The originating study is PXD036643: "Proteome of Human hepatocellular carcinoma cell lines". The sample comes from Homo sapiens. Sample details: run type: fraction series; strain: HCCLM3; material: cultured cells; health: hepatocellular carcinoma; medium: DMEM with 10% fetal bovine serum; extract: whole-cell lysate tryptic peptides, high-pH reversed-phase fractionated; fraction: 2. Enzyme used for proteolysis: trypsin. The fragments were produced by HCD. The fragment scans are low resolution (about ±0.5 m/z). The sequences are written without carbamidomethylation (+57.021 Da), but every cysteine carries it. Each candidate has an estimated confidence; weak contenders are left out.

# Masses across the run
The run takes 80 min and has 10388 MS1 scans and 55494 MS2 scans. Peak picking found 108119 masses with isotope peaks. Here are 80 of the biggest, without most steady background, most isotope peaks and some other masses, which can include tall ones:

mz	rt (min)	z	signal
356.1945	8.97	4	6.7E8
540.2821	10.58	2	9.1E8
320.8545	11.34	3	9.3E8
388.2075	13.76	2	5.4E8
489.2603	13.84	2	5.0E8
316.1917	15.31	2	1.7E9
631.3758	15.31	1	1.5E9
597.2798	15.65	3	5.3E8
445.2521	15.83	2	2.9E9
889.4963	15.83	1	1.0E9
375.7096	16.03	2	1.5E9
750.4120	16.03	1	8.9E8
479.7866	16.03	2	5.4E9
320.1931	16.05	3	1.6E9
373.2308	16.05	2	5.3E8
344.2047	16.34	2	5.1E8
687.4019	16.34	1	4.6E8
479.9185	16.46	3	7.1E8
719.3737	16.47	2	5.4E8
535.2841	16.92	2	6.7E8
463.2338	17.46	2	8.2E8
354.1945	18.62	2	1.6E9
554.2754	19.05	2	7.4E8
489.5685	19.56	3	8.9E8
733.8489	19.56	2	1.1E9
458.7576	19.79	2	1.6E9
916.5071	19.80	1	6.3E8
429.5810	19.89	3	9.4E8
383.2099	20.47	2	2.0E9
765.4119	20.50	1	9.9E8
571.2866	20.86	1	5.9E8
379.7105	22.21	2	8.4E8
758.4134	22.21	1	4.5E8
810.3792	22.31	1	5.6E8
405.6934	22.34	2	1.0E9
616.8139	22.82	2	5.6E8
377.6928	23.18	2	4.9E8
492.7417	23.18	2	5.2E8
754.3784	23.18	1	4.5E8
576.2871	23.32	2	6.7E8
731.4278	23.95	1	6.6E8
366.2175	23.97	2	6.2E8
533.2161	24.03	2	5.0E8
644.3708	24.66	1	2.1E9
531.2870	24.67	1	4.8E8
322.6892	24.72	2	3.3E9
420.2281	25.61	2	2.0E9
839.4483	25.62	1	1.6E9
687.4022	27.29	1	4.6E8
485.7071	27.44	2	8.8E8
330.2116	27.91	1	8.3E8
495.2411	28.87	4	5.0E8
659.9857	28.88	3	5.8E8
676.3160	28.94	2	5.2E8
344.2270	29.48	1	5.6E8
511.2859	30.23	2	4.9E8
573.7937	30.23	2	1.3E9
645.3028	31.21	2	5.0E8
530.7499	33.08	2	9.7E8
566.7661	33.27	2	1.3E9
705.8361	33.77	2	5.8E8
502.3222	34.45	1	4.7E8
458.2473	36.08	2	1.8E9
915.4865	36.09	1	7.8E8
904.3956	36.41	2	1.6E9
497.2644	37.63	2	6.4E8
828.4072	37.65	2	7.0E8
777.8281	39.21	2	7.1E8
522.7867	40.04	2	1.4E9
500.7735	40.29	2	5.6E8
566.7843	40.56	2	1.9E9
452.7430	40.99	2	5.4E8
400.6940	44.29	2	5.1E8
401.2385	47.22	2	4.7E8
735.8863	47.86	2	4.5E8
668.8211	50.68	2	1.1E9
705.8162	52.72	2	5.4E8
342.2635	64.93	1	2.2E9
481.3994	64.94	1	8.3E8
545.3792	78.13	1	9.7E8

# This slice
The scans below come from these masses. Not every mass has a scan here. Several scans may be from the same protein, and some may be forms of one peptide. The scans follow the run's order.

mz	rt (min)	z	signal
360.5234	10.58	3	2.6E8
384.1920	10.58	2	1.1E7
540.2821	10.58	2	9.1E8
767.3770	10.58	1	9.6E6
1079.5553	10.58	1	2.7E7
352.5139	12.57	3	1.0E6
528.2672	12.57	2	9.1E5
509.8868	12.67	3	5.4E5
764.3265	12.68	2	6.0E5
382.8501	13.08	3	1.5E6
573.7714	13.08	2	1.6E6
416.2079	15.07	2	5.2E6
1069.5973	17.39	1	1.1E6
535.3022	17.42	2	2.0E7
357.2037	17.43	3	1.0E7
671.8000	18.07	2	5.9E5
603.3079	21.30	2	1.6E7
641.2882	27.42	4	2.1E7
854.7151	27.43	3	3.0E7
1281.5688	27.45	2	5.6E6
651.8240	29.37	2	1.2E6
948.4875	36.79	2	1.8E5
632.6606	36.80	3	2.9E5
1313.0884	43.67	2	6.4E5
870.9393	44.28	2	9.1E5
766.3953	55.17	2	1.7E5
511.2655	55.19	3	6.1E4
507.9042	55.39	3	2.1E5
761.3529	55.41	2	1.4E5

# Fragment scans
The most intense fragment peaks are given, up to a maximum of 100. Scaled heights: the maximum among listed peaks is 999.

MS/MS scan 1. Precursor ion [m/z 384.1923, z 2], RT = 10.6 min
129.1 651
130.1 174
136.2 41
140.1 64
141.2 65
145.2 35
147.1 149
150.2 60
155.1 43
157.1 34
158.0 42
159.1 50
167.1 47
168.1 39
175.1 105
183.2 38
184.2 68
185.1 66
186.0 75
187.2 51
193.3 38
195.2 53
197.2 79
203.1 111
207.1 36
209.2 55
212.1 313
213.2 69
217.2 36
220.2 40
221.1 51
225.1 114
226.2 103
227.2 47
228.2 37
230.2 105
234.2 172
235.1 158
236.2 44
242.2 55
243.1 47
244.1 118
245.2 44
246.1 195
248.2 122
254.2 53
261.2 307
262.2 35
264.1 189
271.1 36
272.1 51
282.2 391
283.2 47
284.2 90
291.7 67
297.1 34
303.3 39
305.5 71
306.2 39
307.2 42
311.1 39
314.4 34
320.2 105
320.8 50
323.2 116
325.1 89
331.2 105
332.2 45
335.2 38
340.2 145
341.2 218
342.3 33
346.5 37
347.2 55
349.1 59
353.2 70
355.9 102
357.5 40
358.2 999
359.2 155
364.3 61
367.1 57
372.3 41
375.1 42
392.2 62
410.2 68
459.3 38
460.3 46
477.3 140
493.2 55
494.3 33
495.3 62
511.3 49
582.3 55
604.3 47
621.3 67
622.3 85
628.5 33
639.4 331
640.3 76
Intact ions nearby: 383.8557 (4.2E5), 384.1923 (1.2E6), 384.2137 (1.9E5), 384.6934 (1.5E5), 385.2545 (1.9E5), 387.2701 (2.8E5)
Peaks accounted for:
y1	147.1
y2	261.2
y3	358.2
y4	495.3
y4(2+)	248.2
y5	582.3
y6	639.4
y6(2+)	320.2
y7(2+)	355.9
b2	129.1
b3	186.0
b5	410.2
y2-NH3	244.1
y3-H2O	340.2
y3-NH3	341.2
y6-NH3	622.3
b5-H2O	392.2
y3+i	359.2
y6+i	640.3
ID: GAGSHPNK
Match probability: 0.99
Competing matches: none close
From: Filamin-A (FLNA, P21333)

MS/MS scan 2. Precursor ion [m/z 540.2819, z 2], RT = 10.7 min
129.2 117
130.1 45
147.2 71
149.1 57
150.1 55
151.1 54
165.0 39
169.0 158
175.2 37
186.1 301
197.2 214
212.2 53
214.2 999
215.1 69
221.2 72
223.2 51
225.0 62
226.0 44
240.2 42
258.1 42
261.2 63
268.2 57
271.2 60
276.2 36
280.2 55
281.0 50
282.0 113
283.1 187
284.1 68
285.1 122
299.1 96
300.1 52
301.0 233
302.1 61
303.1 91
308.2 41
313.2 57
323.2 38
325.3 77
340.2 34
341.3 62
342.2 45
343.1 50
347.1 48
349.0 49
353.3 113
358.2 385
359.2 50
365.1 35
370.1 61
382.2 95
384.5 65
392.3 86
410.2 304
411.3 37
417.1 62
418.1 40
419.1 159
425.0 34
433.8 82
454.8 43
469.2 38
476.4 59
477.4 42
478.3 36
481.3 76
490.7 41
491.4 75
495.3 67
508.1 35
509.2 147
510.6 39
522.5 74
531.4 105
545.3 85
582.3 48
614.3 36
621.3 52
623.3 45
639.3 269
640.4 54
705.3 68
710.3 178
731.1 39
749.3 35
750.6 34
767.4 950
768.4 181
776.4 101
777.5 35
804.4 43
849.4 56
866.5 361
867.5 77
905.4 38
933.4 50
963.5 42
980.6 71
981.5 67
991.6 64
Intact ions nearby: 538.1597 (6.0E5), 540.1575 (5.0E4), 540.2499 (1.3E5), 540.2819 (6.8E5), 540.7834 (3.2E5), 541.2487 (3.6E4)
Compared with scan 1, the neutral mass is about 312.18 Da heavier. The two peak together, so the shorter may have broken off the longer in the ion source. Shared peaks include scan 1's y1, y2, y3, y4, y5 and y6.
Peaks accounted for:
y1	147.2
y2	261.2
y3	358.2
y4	495.3
y5	582.3
y6	639.3
y7	710.3
y8	767.4
y9	866.5
y9(2+)	433.8
y10	980.6
b2	214.2
b3	313.2
b9(2+)	410.2
b10	933.4
y1-H2O	129.2
y3-H2O	340.2
b2-NH3	197.2
b6-NH3	481.3
a2	186.1
a3	285.1
b4-NH3 or b8-NH3(2+)	353.3
precursor-H2O(2+)	531.4
y3+i	359.2
y6+i	640.4
y8+i	768.4
y9+i	867.5
ID: VNVGAGSHPNK
Match probability: 0.99
Competing matches: none close
From: Filamin-A (FLNA, P21333)

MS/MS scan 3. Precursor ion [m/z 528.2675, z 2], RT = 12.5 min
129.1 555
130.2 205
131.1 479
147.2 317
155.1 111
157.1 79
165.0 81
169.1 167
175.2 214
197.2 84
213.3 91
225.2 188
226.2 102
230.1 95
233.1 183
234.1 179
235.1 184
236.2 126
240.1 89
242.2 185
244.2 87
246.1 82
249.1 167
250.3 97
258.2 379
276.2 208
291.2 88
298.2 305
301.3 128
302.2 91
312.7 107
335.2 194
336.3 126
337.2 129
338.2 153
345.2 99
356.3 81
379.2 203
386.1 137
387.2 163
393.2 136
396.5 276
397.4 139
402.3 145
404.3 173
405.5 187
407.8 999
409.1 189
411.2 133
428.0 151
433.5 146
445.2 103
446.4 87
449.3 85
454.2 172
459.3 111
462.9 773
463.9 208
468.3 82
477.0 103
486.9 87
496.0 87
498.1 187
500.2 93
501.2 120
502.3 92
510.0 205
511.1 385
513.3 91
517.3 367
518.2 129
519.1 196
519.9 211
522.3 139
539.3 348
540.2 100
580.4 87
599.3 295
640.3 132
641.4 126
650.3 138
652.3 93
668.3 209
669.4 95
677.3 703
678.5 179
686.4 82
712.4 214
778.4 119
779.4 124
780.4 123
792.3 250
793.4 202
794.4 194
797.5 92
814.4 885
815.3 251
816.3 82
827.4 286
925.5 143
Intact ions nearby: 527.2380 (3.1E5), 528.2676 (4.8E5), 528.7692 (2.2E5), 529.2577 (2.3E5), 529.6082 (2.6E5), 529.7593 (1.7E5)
Peaks accounted for:
y1	147.2
y2	276.2
y3	404.3
y4	517.3
y5	677.3
y6	814.4
y6(2+)	407.8
b2	242.2
b3	379.2
b4	539.3
b5	652.3
y1-H2O	129.1
y2-H2O	258.2
y3-NH3	387.2
y4-NH3	500.2
y7-NH3	925.5
b2-NH3	225.2
y4+i	518.2
b4+i	540.2
y5+i	678.5
y6+i	815.3
ID: LQHCLQEK
Match probability: 0.99
Competing matches: none close
From: Ankyrin repeat domain-containing protein 50 (ANKRD50, Q9ULJ7)

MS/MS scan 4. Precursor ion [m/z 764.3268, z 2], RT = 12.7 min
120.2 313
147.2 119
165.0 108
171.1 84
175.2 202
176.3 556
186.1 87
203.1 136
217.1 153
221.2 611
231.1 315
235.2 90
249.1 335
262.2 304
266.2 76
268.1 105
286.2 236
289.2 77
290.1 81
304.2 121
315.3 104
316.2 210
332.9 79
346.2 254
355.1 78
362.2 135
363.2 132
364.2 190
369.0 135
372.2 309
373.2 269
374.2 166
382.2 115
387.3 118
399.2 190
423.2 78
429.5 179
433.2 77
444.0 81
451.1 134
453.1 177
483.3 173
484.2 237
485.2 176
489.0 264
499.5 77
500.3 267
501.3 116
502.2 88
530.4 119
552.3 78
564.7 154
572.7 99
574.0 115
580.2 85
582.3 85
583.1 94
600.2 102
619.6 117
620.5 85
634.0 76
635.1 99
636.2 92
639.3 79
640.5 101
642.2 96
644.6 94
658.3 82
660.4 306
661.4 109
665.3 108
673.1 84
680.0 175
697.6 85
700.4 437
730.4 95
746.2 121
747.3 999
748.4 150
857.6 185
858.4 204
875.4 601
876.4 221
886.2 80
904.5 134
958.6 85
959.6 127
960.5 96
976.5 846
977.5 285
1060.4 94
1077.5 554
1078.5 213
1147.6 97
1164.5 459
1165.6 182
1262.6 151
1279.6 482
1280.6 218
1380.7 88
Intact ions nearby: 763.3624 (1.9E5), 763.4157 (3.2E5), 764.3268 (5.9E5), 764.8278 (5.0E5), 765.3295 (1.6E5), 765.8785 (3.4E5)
Peaks accounted for:
y1	175.2
y2	262.2
y3	399.2
y4	500.3
y5	660.4
y6	747.3
y7	875.4
y8	976.5
y8(2+)	489.0
y9	1077.5
y10	1164.5
y11	1279.6
y11(2+)	640.5
y12	1380.7
b2	249.1
b3	364.2
b4	451.1
b5	552.3
b11(2+)	634.0
y3-NH3	382.2
y6-NH3	730.4
y9-NH3	1060.4
y11-NH3	1262.6
b2-H2O	231.1
b3-H2O	346.2
b4-H2O	433.2
a2	221.2
a4	423.2
y4+i	501.3
y5+i	661.4
y6+i	748.4
y7+i	876.4
y8+i	977.5
y9+i	1078.5
y10+i	1165.6
y11+i	1280.6
ID: FTDSTTQSCTHSR
Match probability: 0.99
Competing matches: none close
From: Translation initiation factor eIF2B subunit epsilon (EIF2B5, Q13144)

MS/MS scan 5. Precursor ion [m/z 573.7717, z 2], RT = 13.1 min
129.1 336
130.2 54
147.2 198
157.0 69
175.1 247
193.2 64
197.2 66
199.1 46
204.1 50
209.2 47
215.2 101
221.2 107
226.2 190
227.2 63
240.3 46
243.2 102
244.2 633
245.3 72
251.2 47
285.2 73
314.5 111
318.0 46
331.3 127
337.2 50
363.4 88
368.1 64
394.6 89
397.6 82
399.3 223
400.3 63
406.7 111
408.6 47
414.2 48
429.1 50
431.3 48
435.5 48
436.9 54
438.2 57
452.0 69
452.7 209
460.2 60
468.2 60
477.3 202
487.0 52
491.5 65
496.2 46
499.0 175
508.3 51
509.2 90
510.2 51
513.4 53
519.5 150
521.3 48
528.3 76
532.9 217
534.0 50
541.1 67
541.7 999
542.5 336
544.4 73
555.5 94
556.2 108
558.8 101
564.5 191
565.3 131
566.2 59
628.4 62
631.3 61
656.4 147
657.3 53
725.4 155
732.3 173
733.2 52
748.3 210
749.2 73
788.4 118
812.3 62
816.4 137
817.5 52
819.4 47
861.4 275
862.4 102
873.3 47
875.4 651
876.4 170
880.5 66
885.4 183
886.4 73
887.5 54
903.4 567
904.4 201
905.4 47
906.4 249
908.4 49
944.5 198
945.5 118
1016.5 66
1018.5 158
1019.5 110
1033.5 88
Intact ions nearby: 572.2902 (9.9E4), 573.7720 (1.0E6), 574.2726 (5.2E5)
Peaks accounted for:
y1	147.2
y2	244.2
y3	331.3
y6	748.3
y8	1033.5
b2	243.2
b3	399.3
b4	496.2
b5	656.4
b6	816.4
b7	903.4
y1-H2O	129.1
y2-H2O	226.2
y8-NH3	1016.5
b7-H2O	885.4
a2	215.2
a7	875.4
b3+i	400.3
b5+i	657.3
y6+i	749.2
b6+i	817.5
ID: IERPCCSPK
Match probability: 0.99
Competing matches: none close
From: Microtubule cross-linking factor 2 (MTCL2, O94964)

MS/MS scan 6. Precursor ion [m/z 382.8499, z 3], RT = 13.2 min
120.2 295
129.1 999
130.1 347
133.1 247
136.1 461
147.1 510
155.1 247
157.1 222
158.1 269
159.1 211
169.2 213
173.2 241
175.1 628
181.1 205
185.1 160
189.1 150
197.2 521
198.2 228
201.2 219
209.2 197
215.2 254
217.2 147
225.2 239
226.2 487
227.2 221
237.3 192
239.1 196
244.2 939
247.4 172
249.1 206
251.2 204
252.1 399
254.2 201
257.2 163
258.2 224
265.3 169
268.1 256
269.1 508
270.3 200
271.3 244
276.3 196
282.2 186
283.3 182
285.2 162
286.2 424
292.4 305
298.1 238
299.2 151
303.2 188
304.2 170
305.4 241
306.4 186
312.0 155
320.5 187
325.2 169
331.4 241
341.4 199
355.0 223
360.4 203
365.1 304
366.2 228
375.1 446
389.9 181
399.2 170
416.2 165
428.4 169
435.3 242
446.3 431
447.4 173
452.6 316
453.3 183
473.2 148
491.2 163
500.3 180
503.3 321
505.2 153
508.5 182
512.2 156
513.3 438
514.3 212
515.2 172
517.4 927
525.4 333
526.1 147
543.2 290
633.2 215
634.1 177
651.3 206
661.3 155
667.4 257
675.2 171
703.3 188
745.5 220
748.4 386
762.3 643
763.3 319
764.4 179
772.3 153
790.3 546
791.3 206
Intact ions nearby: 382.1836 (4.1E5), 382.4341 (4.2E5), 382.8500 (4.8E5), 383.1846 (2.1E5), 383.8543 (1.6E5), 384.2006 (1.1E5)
Same neutral mass as scan 5, in a different charge state and at about the same time. Recurring here: scan 5's b3, y1, y2, y3 and y6.
Peaks accounted for:
y1	147.1
y2	244.2
y3	331.4
y4	491.2
y5	651.3
y6	748.4
y6(2+)	375.1
y8(2+)	517.4
b3	399.2
y1-H2O	129.1
y2-H2O	226.2
b7(2+) or y7(2+)	452.6
ID: IERPCCSPK
Match probability: 0.99
Competing matches: none close
From: Microtubule cross-linking factor 2 (MTCL2, O94964)

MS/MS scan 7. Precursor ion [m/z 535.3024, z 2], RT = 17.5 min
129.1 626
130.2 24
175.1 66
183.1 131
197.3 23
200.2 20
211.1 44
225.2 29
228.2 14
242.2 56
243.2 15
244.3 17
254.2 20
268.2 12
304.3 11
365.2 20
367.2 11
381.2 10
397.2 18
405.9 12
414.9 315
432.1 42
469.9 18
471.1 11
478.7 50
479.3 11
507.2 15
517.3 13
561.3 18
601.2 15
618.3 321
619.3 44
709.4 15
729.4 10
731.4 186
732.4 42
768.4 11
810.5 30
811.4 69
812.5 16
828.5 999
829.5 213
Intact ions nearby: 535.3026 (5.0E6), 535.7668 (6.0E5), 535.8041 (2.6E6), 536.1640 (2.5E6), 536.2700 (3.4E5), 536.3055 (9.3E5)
Peaks accounted for:
y1	175.1
y3	432.1
y5	618.3
y6	731.4
y7	828.5
y7(2+)	414.9
y8(2+)	478.7
b2	242.2
y7-H2O	810.5
y7-NH3	811.4
b2-NH3	225.2
y5+i	619.3
y6+i	732.4
y7-NH3+i	812.5
y7+i	829.5
ID: LKPLGEQER
Match probability: 0.90
Competing matches: none close
From: Thimet oligopeptidase (THOP1, P52888)

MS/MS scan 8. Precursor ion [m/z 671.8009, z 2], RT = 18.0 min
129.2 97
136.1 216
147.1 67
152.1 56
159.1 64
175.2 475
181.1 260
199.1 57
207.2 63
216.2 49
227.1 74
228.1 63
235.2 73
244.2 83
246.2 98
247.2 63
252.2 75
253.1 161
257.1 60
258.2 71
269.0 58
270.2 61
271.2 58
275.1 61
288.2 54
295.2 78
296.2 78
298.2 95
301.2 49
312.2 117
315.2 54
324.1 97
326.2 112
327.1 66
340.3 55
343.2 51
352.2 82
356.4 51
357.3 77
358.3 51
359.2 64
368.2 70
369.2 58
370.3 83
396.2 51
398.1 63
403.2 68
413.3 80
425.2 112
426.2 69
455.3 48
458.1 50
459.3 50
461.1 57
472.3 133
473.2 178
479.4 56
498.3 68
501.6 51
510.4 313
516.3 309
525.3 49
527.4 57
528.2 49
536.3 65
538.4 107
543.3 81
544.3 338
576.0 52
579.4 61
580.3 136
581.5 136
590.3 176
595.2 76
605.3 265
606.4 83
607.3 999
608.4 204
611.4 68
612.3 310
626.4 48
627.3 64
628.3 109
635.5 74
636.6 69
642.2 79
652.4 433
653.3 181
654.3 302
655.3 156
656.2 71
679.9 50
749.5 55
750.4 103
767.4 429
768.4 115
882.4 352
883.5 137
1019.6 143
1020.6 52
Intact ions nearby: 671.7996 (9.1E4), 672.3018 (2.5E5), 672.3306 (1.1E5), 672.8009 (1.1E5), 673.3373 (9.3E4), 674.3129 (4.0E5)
Peaks accounted for:
y1	175.2
y2	312.2
y3	425.2
y4	538.4
y5	652.4
y6	767.4
y7	882.4
y8	1019.6
y8(2+)	510.4
y9(2+)	590.3
b2	324.1
b3	461.1
b8(2+)	516.3
y2-NH3	295.2
y6-NH3	750.4
a2	296.2
y5+i	653.3
y6+i	768.4
y7+i	883.5
y8+i	1020.6
ID: YCHDN(+0.98)NIIHR
Match probability: 0.70
Competing matches: YCHDNN(+0.98)IIHR, probability 0.30
The peaks do not settle the modification site.
From: Peripheral plasma membrane protein CASK (CASK, O14936)

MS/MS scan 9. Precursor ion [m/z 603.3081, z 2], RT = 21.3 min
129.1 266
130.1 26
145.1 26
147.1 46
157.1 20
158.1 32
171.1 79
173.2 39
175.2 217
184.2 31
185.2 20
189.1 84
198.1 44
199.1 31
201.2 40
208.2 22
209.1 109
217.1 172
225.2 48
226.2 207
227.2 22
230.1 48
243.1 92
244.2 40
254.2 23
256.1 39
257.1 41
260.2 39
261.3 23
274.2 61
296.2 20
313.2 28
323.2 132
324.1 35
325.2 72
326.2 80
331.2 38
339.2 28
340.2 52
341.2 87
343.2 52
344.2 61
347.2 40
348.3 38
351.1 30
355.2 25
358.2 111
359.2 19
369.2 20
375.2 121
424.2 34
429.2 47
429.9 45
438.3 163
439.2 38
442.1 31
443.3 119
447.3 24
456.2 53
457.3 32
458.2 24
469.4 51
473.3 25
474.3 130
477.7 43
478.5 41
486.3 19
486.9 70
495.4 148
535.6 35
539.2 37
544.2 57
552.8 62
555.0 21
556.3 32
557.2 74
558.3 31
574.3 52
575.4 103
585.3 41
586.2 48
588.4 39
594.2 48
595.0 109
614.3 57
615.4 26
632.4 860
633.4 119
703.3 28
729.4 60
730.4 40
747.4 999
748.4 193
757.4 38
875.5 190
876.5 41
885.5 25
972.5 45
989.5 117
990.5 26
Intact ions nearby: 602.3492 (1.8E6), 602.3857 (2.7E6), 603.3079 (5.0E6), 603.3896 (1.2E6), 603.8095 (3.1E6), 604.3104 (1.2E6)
Peaks accounted for:
y1	175.2
y2	274.2
y3	375.2
y4	474.3
y5	575.4
y6	632.4
y7	747.4
y8	875.5
y8(2+)	438.3
y9	989.5
y9(2+)	495.4
b2	217.1
b3	331.2
b5	574.3
y1-H2O	157.1
y1-NH3	158.1
y2-H2O	256.1
y2-NH3	257.1
y7-H2O	729.4
y9-NH3	972.5
b3-H2O	313.2
b4-NH3	442.1
b5-H2O	556.3
b5-NH3	557.2
a2	189.1
y6+i	633.4
y7+i	748.4
y8+i	876.5
y9+i	990.5
ID: TDNKDGTVTVR
Match probability: 0.99
Competing matches: none close
From: Filamin-A (FLNA, P21333)

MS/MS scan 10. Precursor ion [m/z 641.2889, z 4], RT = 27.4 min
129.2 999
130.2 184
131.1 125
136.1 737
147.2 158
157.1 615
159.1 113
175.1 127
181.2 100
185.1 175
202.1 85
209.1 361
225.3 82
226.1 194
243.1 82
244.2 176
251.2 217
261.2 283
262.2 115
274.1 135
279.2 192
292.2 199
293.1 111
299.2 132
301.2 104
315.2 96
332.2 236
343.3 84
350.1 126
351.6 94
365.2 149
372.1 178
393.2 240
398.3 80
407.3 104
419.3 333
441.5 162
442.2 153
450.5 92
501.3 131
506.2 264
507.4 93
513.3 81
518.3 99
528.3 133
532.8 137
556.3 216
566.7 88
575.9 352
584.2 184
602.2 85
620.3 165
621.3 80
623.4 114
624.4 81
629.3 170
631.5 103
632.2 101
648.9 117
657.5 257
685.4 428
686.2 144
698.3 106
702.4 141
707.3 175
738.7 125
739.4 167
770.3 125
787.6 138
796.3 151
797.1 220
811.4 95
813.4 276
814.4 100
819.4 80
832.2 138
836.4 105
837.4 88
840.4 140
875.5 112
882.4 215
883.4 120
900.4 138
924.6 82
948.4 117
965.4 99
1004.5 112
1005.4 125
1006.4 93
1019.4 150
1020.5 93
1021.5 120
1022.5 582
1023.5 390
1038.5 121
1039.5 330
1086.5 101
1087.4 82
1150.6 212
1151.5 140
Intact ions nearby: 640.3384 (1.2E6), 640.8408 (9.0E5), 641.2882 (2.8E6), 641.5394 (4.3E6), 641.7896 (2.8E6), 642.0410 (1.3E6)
Peaks accounted for:
y1	147.2
y2	261.2
y3	332.2
y4	419.3
y5	506.2
y6	620.3
y8	836.4
y9	965.4
y10	1022.5
y11	1150.6
y11(2+)	575.9
y12(2+)	657.5
y15(2+)	832.2
y16(2+)	875.5
b2	185.1
b4	393.2
b5	556.3
b6	685.4
b6(2+)	343.3
b7	813.4
b7(2+)	407.3
b8	900.4
b10	1086.5
y1-H2O	129.2
y2-H2O	243.1
y2-NH3	244.2
y3-NH3	315.2
y8-NH3	819.4
y9-NH3	948.4
y10-NH3	1005.4
b8-H2O	882.4
a2	157.1
y7 or b12(2+)	707.3
y14(2+) or b7-NH3	796.3
imm. Y	136.1
y5+i	507.4
y6+i	621.3
b6+i	686.2
b7+i	814.4
b8-H2O+i	883.4
y10-NH3+i	1006.4
y10+i	1023.5
b10+i	1087.4
ID: AIAHYEQSADYYKGEESNSSANK
Match probability: 0.99
Competing matches: none close
From: Alpha-soluble NSF attachment protein (NAPA, P54920) (or a close relative)

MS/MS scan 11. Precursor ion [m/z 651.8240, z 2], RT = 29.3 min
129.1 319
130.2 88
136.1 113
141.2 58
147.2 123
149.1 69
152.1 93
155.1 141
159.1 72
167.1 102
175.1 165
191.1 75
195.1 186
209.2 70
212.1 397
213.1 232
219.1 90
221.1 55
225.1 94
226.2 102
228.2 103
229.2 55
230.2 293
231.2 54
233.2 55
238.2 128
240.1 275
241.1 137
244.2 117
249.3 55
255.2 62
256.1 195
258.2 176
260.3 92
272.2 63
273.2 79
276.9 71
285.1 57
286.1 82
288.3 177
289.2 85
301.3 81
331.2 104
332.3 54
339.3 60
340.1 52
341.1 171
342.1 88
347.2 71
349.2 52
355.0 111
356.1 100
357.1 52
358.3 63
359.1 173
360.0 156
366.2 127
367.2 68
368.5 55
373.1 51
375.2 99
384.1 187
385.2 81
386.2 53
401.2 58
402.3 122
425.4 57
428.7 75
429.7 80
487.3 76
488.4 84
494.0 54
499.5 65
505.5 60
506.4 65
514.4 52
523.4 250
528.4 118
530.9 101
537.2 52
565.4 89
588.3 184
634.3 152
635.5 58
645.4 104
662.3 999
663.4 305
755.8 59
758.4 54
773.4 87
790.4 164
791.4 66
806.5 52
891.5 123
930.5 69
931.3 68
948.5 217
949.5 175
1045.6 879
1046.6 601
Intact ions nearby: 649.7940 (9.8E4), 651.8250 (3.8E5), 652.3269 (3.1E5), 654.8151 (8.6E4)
Peaks accounted for:
y1	175.1
y2	288.3
y3	402.3
y4	565.4
y5	662.3
y6	790.4
y7	891.5
y8	948.5
y9	1045.6
y9(2+)	523.4
b2	258.2
b3	355.0
y5-NH3	645.4
y6-NH3	773.4
y8-H2O	930.5
b2-H2O	240.1
a2	230.2
imm. Y	136.1
y5+i	663.4
y6+i	791.4
y9+i	1046.6
ID: QEPGTQPYNIR
Match probability: 0.99
Competing matches: none close
From: Sodium-independent sulfate anion transporter (SLC26A11, Q86WA9)

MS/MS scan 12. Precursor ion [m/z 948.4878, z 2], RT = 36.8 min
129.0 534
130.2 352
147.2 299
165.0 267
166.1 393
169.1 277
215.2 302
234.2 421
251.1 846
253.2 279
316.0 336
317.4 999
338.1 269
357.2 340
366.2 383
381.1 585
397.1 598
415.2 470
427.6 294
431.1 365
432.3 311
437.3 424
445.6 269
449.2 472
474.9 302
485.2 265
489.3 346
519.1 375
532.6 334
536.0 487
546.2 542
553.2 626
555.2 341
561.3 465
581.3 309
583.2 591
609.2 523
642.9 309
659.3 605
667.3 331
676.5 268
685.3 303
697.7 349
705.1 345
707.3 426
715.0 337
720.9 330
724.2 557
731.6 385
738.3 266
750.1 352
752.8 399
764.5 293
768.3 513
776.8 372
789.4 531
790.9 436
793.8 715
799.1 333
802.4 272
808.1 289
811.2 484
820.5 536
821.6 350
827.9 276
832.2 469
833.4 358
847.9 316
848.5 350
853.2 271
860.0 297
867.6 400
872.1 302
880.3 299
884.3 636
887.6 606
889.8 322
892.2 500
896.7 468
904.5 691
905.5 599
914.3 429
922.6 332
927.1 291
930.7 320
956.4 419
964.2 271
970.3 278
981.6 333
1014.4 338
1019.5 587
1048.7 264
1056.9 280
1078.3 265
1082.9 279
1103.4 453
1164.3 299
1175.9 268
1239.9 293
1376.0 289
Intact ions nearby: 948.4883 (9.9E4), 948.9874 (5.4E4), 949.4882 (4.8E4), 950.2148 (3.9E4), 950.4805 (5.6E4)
Peaks accounted for:
y1	147.2
y3	317.4
y5	489.3
y6	546.2
y7	659.3
y9	887.6
y11	1103.4
y17(2+)	892.2
b2	251.1
b3	366.2
b8	880.3
b6-H2O	676.5
a3	338.1
ID: IHDKEAVSEVELGGN(+0.98)GLK
Match probability: 0.95
Competing matches: none close
From: Microtubule cross-linking factor 2 (MTCL2, O94964)

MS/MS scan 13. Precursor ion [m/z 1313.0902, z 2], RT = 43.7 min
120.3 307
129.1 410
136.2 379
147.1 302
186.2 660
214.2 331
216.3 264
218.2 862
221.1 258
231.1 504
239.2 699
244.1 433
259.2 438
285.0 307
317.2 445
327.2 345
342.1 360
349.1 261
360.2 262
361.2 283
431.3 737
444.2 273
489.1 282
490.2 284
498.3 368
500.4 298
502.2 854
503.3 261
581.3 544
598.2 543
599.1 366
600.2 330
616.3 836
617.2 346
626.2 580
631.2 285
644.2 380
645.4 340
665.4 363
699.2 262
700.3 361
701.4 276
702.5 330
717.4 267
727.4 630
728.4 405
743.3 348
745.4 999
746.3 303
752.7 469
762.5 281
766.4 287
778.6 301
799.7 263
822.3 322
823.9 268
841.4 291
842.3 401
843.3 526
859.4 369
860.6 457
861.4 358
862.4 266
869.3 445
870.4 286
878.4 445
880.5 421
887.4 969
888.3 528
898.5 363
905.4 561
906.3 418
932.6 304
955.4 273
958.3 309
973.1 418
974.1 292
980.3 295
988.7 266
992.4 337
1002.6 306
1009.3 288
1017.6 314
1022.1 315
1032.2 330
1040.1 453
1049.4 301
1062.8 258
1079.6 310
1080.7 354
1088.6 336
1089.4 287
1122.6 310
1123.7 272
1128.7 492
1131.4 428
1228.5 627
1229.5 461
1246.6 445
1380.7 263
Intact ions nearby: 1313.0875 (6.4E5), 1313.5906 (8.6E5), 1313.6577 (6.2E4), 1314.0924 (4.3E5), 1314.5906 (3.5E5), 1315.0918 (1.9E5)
Peaks accounted for:
y1	147.1
y2	218.2
y3	317.2
y4	431.3
y5	502.2
y6	665.4
y7	766.4
y8	880.5
y10	1122.6
b2	259.2
b5	644.2
b6	745.4
b7	905.4
b9	1131.4
b10	1246.6
y1-H2O	129.1
b4-H2O	489.1
b4-NH3	490.2
b10-H2O	1228.5
a2	231.1
a6	717.4
imm. Y	136.2
y5+i	503.3
b6+i	746.3
b7+i	906.3
y10+i	1123.7
b10-H2O+i	1229.5
ID: EEFTHTCPEDKEIENTYANVAK
Match probability: 0.99
Competing matches: none close
From: Chloride intracellular channel protein 2 (CLIC2, O15247)

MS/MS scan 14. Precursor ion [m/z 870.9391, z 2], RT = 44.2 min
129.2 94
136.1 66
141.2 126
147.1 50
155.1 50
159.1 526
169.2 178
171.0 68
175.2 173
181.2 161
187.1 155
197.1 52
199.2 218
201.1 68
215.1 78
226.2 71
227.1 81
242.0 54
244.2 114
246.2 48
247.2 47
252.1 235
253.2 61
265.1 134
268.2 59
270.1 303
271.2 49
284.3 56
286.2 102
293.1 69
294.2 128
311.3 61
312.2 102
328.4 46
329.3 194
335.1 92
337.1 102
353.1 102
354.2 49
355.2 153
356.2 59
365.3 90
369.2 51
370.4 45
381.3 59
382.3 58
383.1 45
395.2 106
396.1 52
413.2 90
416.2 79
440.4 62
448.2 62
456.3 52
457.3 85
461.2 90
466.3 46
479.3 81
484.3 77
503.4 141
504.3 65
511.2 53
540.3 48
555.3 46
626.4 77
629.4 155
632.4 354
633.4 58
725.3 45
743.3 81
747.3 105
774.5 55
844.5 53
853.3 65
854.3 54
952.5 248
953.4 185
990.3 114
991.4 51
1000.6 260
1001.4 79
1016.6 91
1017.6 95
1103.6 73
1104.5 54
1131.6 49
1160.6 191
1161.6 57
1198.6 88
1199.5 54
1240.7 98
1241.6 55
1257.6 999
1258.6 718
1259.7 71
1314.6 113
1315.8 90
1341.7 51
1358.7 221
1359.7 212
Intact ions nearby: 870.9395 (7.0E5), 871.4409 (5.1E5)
Peaks accounted for:
y1	175.2
y3	416.2
y4	503.4
y5	632.4
y6	747.3
y9	1103.6
y10	1160.6
y11	1257.6
y11(2+)	629.4
y12	1358.7
b2	169.2
b3	270.1
b5	484.3
y2-NH3	286.2
y11-NH3	1240.7
y12-NH3	1341.7
b3-H2O	252.1
b4-H2O	365.3
b5-H2O	466.3
a2	141.2
a4	355.2
a5	456.3
y4+i	504.3
y5+i	633.4
y9+i	1104.5
y10+i	1161.6
y11-NH3+i	1241.6
y11+i	1258.6
y12+i	1359.7
ID: APTITPGLNEDESLQR
Match probability: 0.99
Competing matches: none close
From: Peripheral plasma membrane protein CASK (CASK, O14936)

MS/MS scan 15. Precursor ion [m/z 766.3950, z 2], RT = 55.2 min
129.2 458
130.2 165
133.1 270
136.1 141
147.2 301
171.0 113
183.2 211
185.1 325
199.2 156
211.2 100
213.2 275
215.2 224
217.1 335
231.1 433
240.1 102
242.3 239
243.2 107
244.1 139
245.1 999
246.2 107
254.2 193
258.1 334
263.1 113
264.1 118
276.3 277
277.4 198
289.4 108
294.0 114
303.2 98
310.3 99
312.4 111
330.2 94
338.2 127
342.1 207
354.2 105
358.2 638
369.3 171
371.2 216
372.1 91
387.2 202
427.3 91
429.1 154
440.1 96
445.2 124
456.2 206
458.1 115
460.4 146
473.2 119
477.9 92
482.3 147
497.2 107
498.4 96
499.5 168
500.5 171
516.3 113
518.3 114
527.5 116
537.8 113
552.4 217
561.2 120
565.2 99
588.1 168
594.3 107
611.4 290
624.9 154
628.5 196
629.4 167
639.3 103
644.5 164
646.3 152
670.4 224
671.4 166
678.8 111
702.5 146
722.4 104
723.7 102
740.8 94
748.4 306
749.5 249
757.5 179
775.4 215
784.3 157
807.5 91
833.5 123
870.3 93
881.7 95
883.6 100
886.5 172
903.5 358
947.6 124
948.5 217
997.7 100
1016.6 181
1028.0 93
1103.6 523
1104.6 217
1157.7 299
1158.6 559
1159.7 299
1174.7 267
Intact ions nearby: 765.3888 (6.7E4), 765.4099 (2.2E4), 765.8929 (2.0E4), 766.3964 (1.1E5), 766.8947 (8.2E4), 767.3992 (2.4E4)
Peaks accounted for:
y1	147.2
y2	276.3
y4	518.3
y5	646.3
y6	775.4
y7	903.5
y8	1016.6
y9	1103.6
y9(2+)	552.4
y10	1174.7
y11(2+)	644.5
b2	245.1
b3	358.2
b4	429.1
b5	516.3
b8	886.5
y1-H2O	129.2
y3-H2O	387.2
b6-H2O	611.4
a2	217.1
a3	330.2
y9+i	1104.6
ID: DELASLKEQLEEK
Match probability: 0.99
Competing matches: none close
From: Liprin-beta-1 (PPFIBP1, Q86W92)

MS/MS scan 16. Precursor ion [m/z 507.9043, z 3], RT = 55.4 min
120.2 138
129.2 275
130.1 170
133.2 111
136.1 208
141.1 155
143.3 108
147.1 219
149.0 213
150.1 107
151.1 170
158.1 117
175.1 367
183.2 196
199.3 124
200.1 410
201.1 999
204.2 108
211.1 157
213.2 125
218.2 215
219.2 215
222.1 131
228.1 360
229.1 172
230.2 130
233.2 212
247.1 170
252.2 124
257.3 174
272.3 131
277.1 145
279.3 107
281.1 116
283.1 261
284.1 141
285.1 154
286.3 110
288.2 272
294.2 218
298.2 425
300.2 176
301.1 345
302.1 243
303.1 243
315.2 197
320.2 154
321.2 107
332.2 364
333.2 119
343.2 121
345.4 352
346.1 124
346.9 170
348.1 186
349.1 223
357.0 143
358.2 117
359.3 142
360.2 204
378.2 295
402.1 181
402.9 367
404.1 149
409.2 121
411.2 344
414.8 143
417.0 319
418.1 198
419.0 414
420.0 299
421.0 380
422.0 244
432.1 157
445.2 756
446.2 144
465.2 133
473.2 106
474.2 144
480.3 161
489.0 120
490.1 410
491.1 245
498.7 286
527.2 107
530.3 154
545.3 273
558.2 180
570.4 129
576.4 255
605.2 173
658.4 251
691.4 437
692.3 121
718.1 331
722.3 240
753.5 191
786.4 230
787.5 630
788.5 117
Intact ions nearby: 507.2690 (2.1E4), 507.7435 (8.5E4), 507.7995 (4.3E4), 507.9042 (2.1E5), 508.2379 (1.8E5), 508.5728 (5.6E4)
Peaks accounted for:
y1	147.1
y2	218.2
y3	332.2
y4	445.2
y5	576.4
y6	691.4
y6(2+)	346.1
y7(2+)	402.9
y10(3+)	417.0
b3	411.2
b4	558.2
b5	718.1
y2-H2O	200.1
y3-NH3	315.2
y4+i	446.2
y6+i	692.3
ID: LCHFCIDMLNAK
Match probability: 0.99
Competing matches: none close
From: Alpha-soluble NSF attachment protein (NAPA, P54920)

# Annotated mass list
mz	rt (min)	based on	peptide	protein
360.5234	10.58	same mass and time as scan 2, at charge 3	VNVGAGSHPNK	FLNA
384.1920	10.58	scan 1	GAGSHPNK	FLNA
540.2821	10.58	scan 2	VNVGAGSHPNK	FLNA
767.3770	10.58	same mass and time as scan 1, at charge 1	GAGSHPNK	FLNA
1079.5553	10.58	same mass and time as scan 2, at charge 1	VNVGAGSHPNK	FLNA
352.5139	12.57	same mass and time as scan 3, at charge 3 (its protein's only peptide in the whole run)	LQHCLQEK	ANKRD50 (rests on one peptide)
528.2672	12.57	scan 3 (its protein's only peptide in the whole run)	LQHCLQEK	ANKRD50 (rests on one peptide)
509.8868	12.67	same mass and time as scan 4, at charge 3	FTDSTTQSCTHSR	EIF2B5
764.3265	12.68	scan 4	FTDSTTQSCTHSR	EIF2B5
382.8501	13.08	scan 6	IERPCCSPK	MTCL2
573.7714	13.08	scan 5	IERPCCSPK	MTCL2
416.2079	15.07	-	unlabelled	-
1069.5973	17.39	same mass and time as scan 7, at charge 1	LKPLGEQER	THOP1
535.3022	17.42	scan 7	LKPLGEQER	THOP1
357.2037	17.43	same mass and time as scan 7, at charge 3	LKPLGEQER	THOP1
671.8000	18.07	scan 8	YCHDN(+0.98)NIIHR (site uncertain)	CASK
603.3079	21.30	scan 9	TDNKDGTVTVR	FLNA
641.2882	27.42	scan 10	AIAHYEQSADYYKGEESNSSANK	NAPA (or a close relative)
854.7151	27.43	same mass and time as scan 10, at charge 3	AIAHYEQSADYYKGEESNSSANK	NAPA (or a close relative)
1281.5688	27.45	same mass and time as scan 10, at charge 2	AIAHYEQSADYYKGEESNSSANK	NAPA (or a close relative)
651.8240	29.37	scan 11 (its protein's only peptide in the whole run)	QEPGTQPYNIR	SLC26A11 (rests on one peptide)
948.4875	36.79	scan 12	IHDKEAVSEVELGGN(+0.98)GLK	MTCL2
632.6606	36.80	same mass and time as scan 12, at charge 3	IHDKEAVSEVELGGN(+0.98)GLK	MTCL2
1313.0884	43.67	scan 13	EEFTHTCPEDKEIENTYANVAK	CLIC2
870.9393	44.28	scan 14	APTITPGLNEDESLQR	CASK
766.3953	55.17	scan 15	DELASLKEQLEEK	PPFIBP1
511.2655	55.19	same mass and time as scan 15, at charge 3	DELASLKEQLEEK	PPFIBP1
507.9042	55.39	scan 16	LCHFCIDMLNAK	NAPA
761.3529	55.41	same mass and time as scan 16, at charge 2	LCHFCIDMLNAK	NAPA

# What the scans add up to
- Scans 1, 2 and 9: 3 peptides of Filamin-A (FLNA, P21333). These scans cover residues 761-771 and 1821-1831 of its 2647 residues.
- Scans 5, 6 and 12: 2 peptides of Microtubule cross-linking factor 2 (MTCL2, O94964). These scans cover residues 1143-1160 and 1430-1438 of its 1661 residues.
- Scans 8 and 14: 2 peptides of Peripheral plasma membrane protein CASK (CASK, O14936). These scans cover residues 131-140 and 859-874 of its 926 residues.
- Scans 10 and 16: 2 peptides of Alpha-soluble NSF attachment protein (NAPA, P54920). These scans cover residues 141-163 and 211-222 of its 295 residues. 1 of the peptides could also come from a close relative.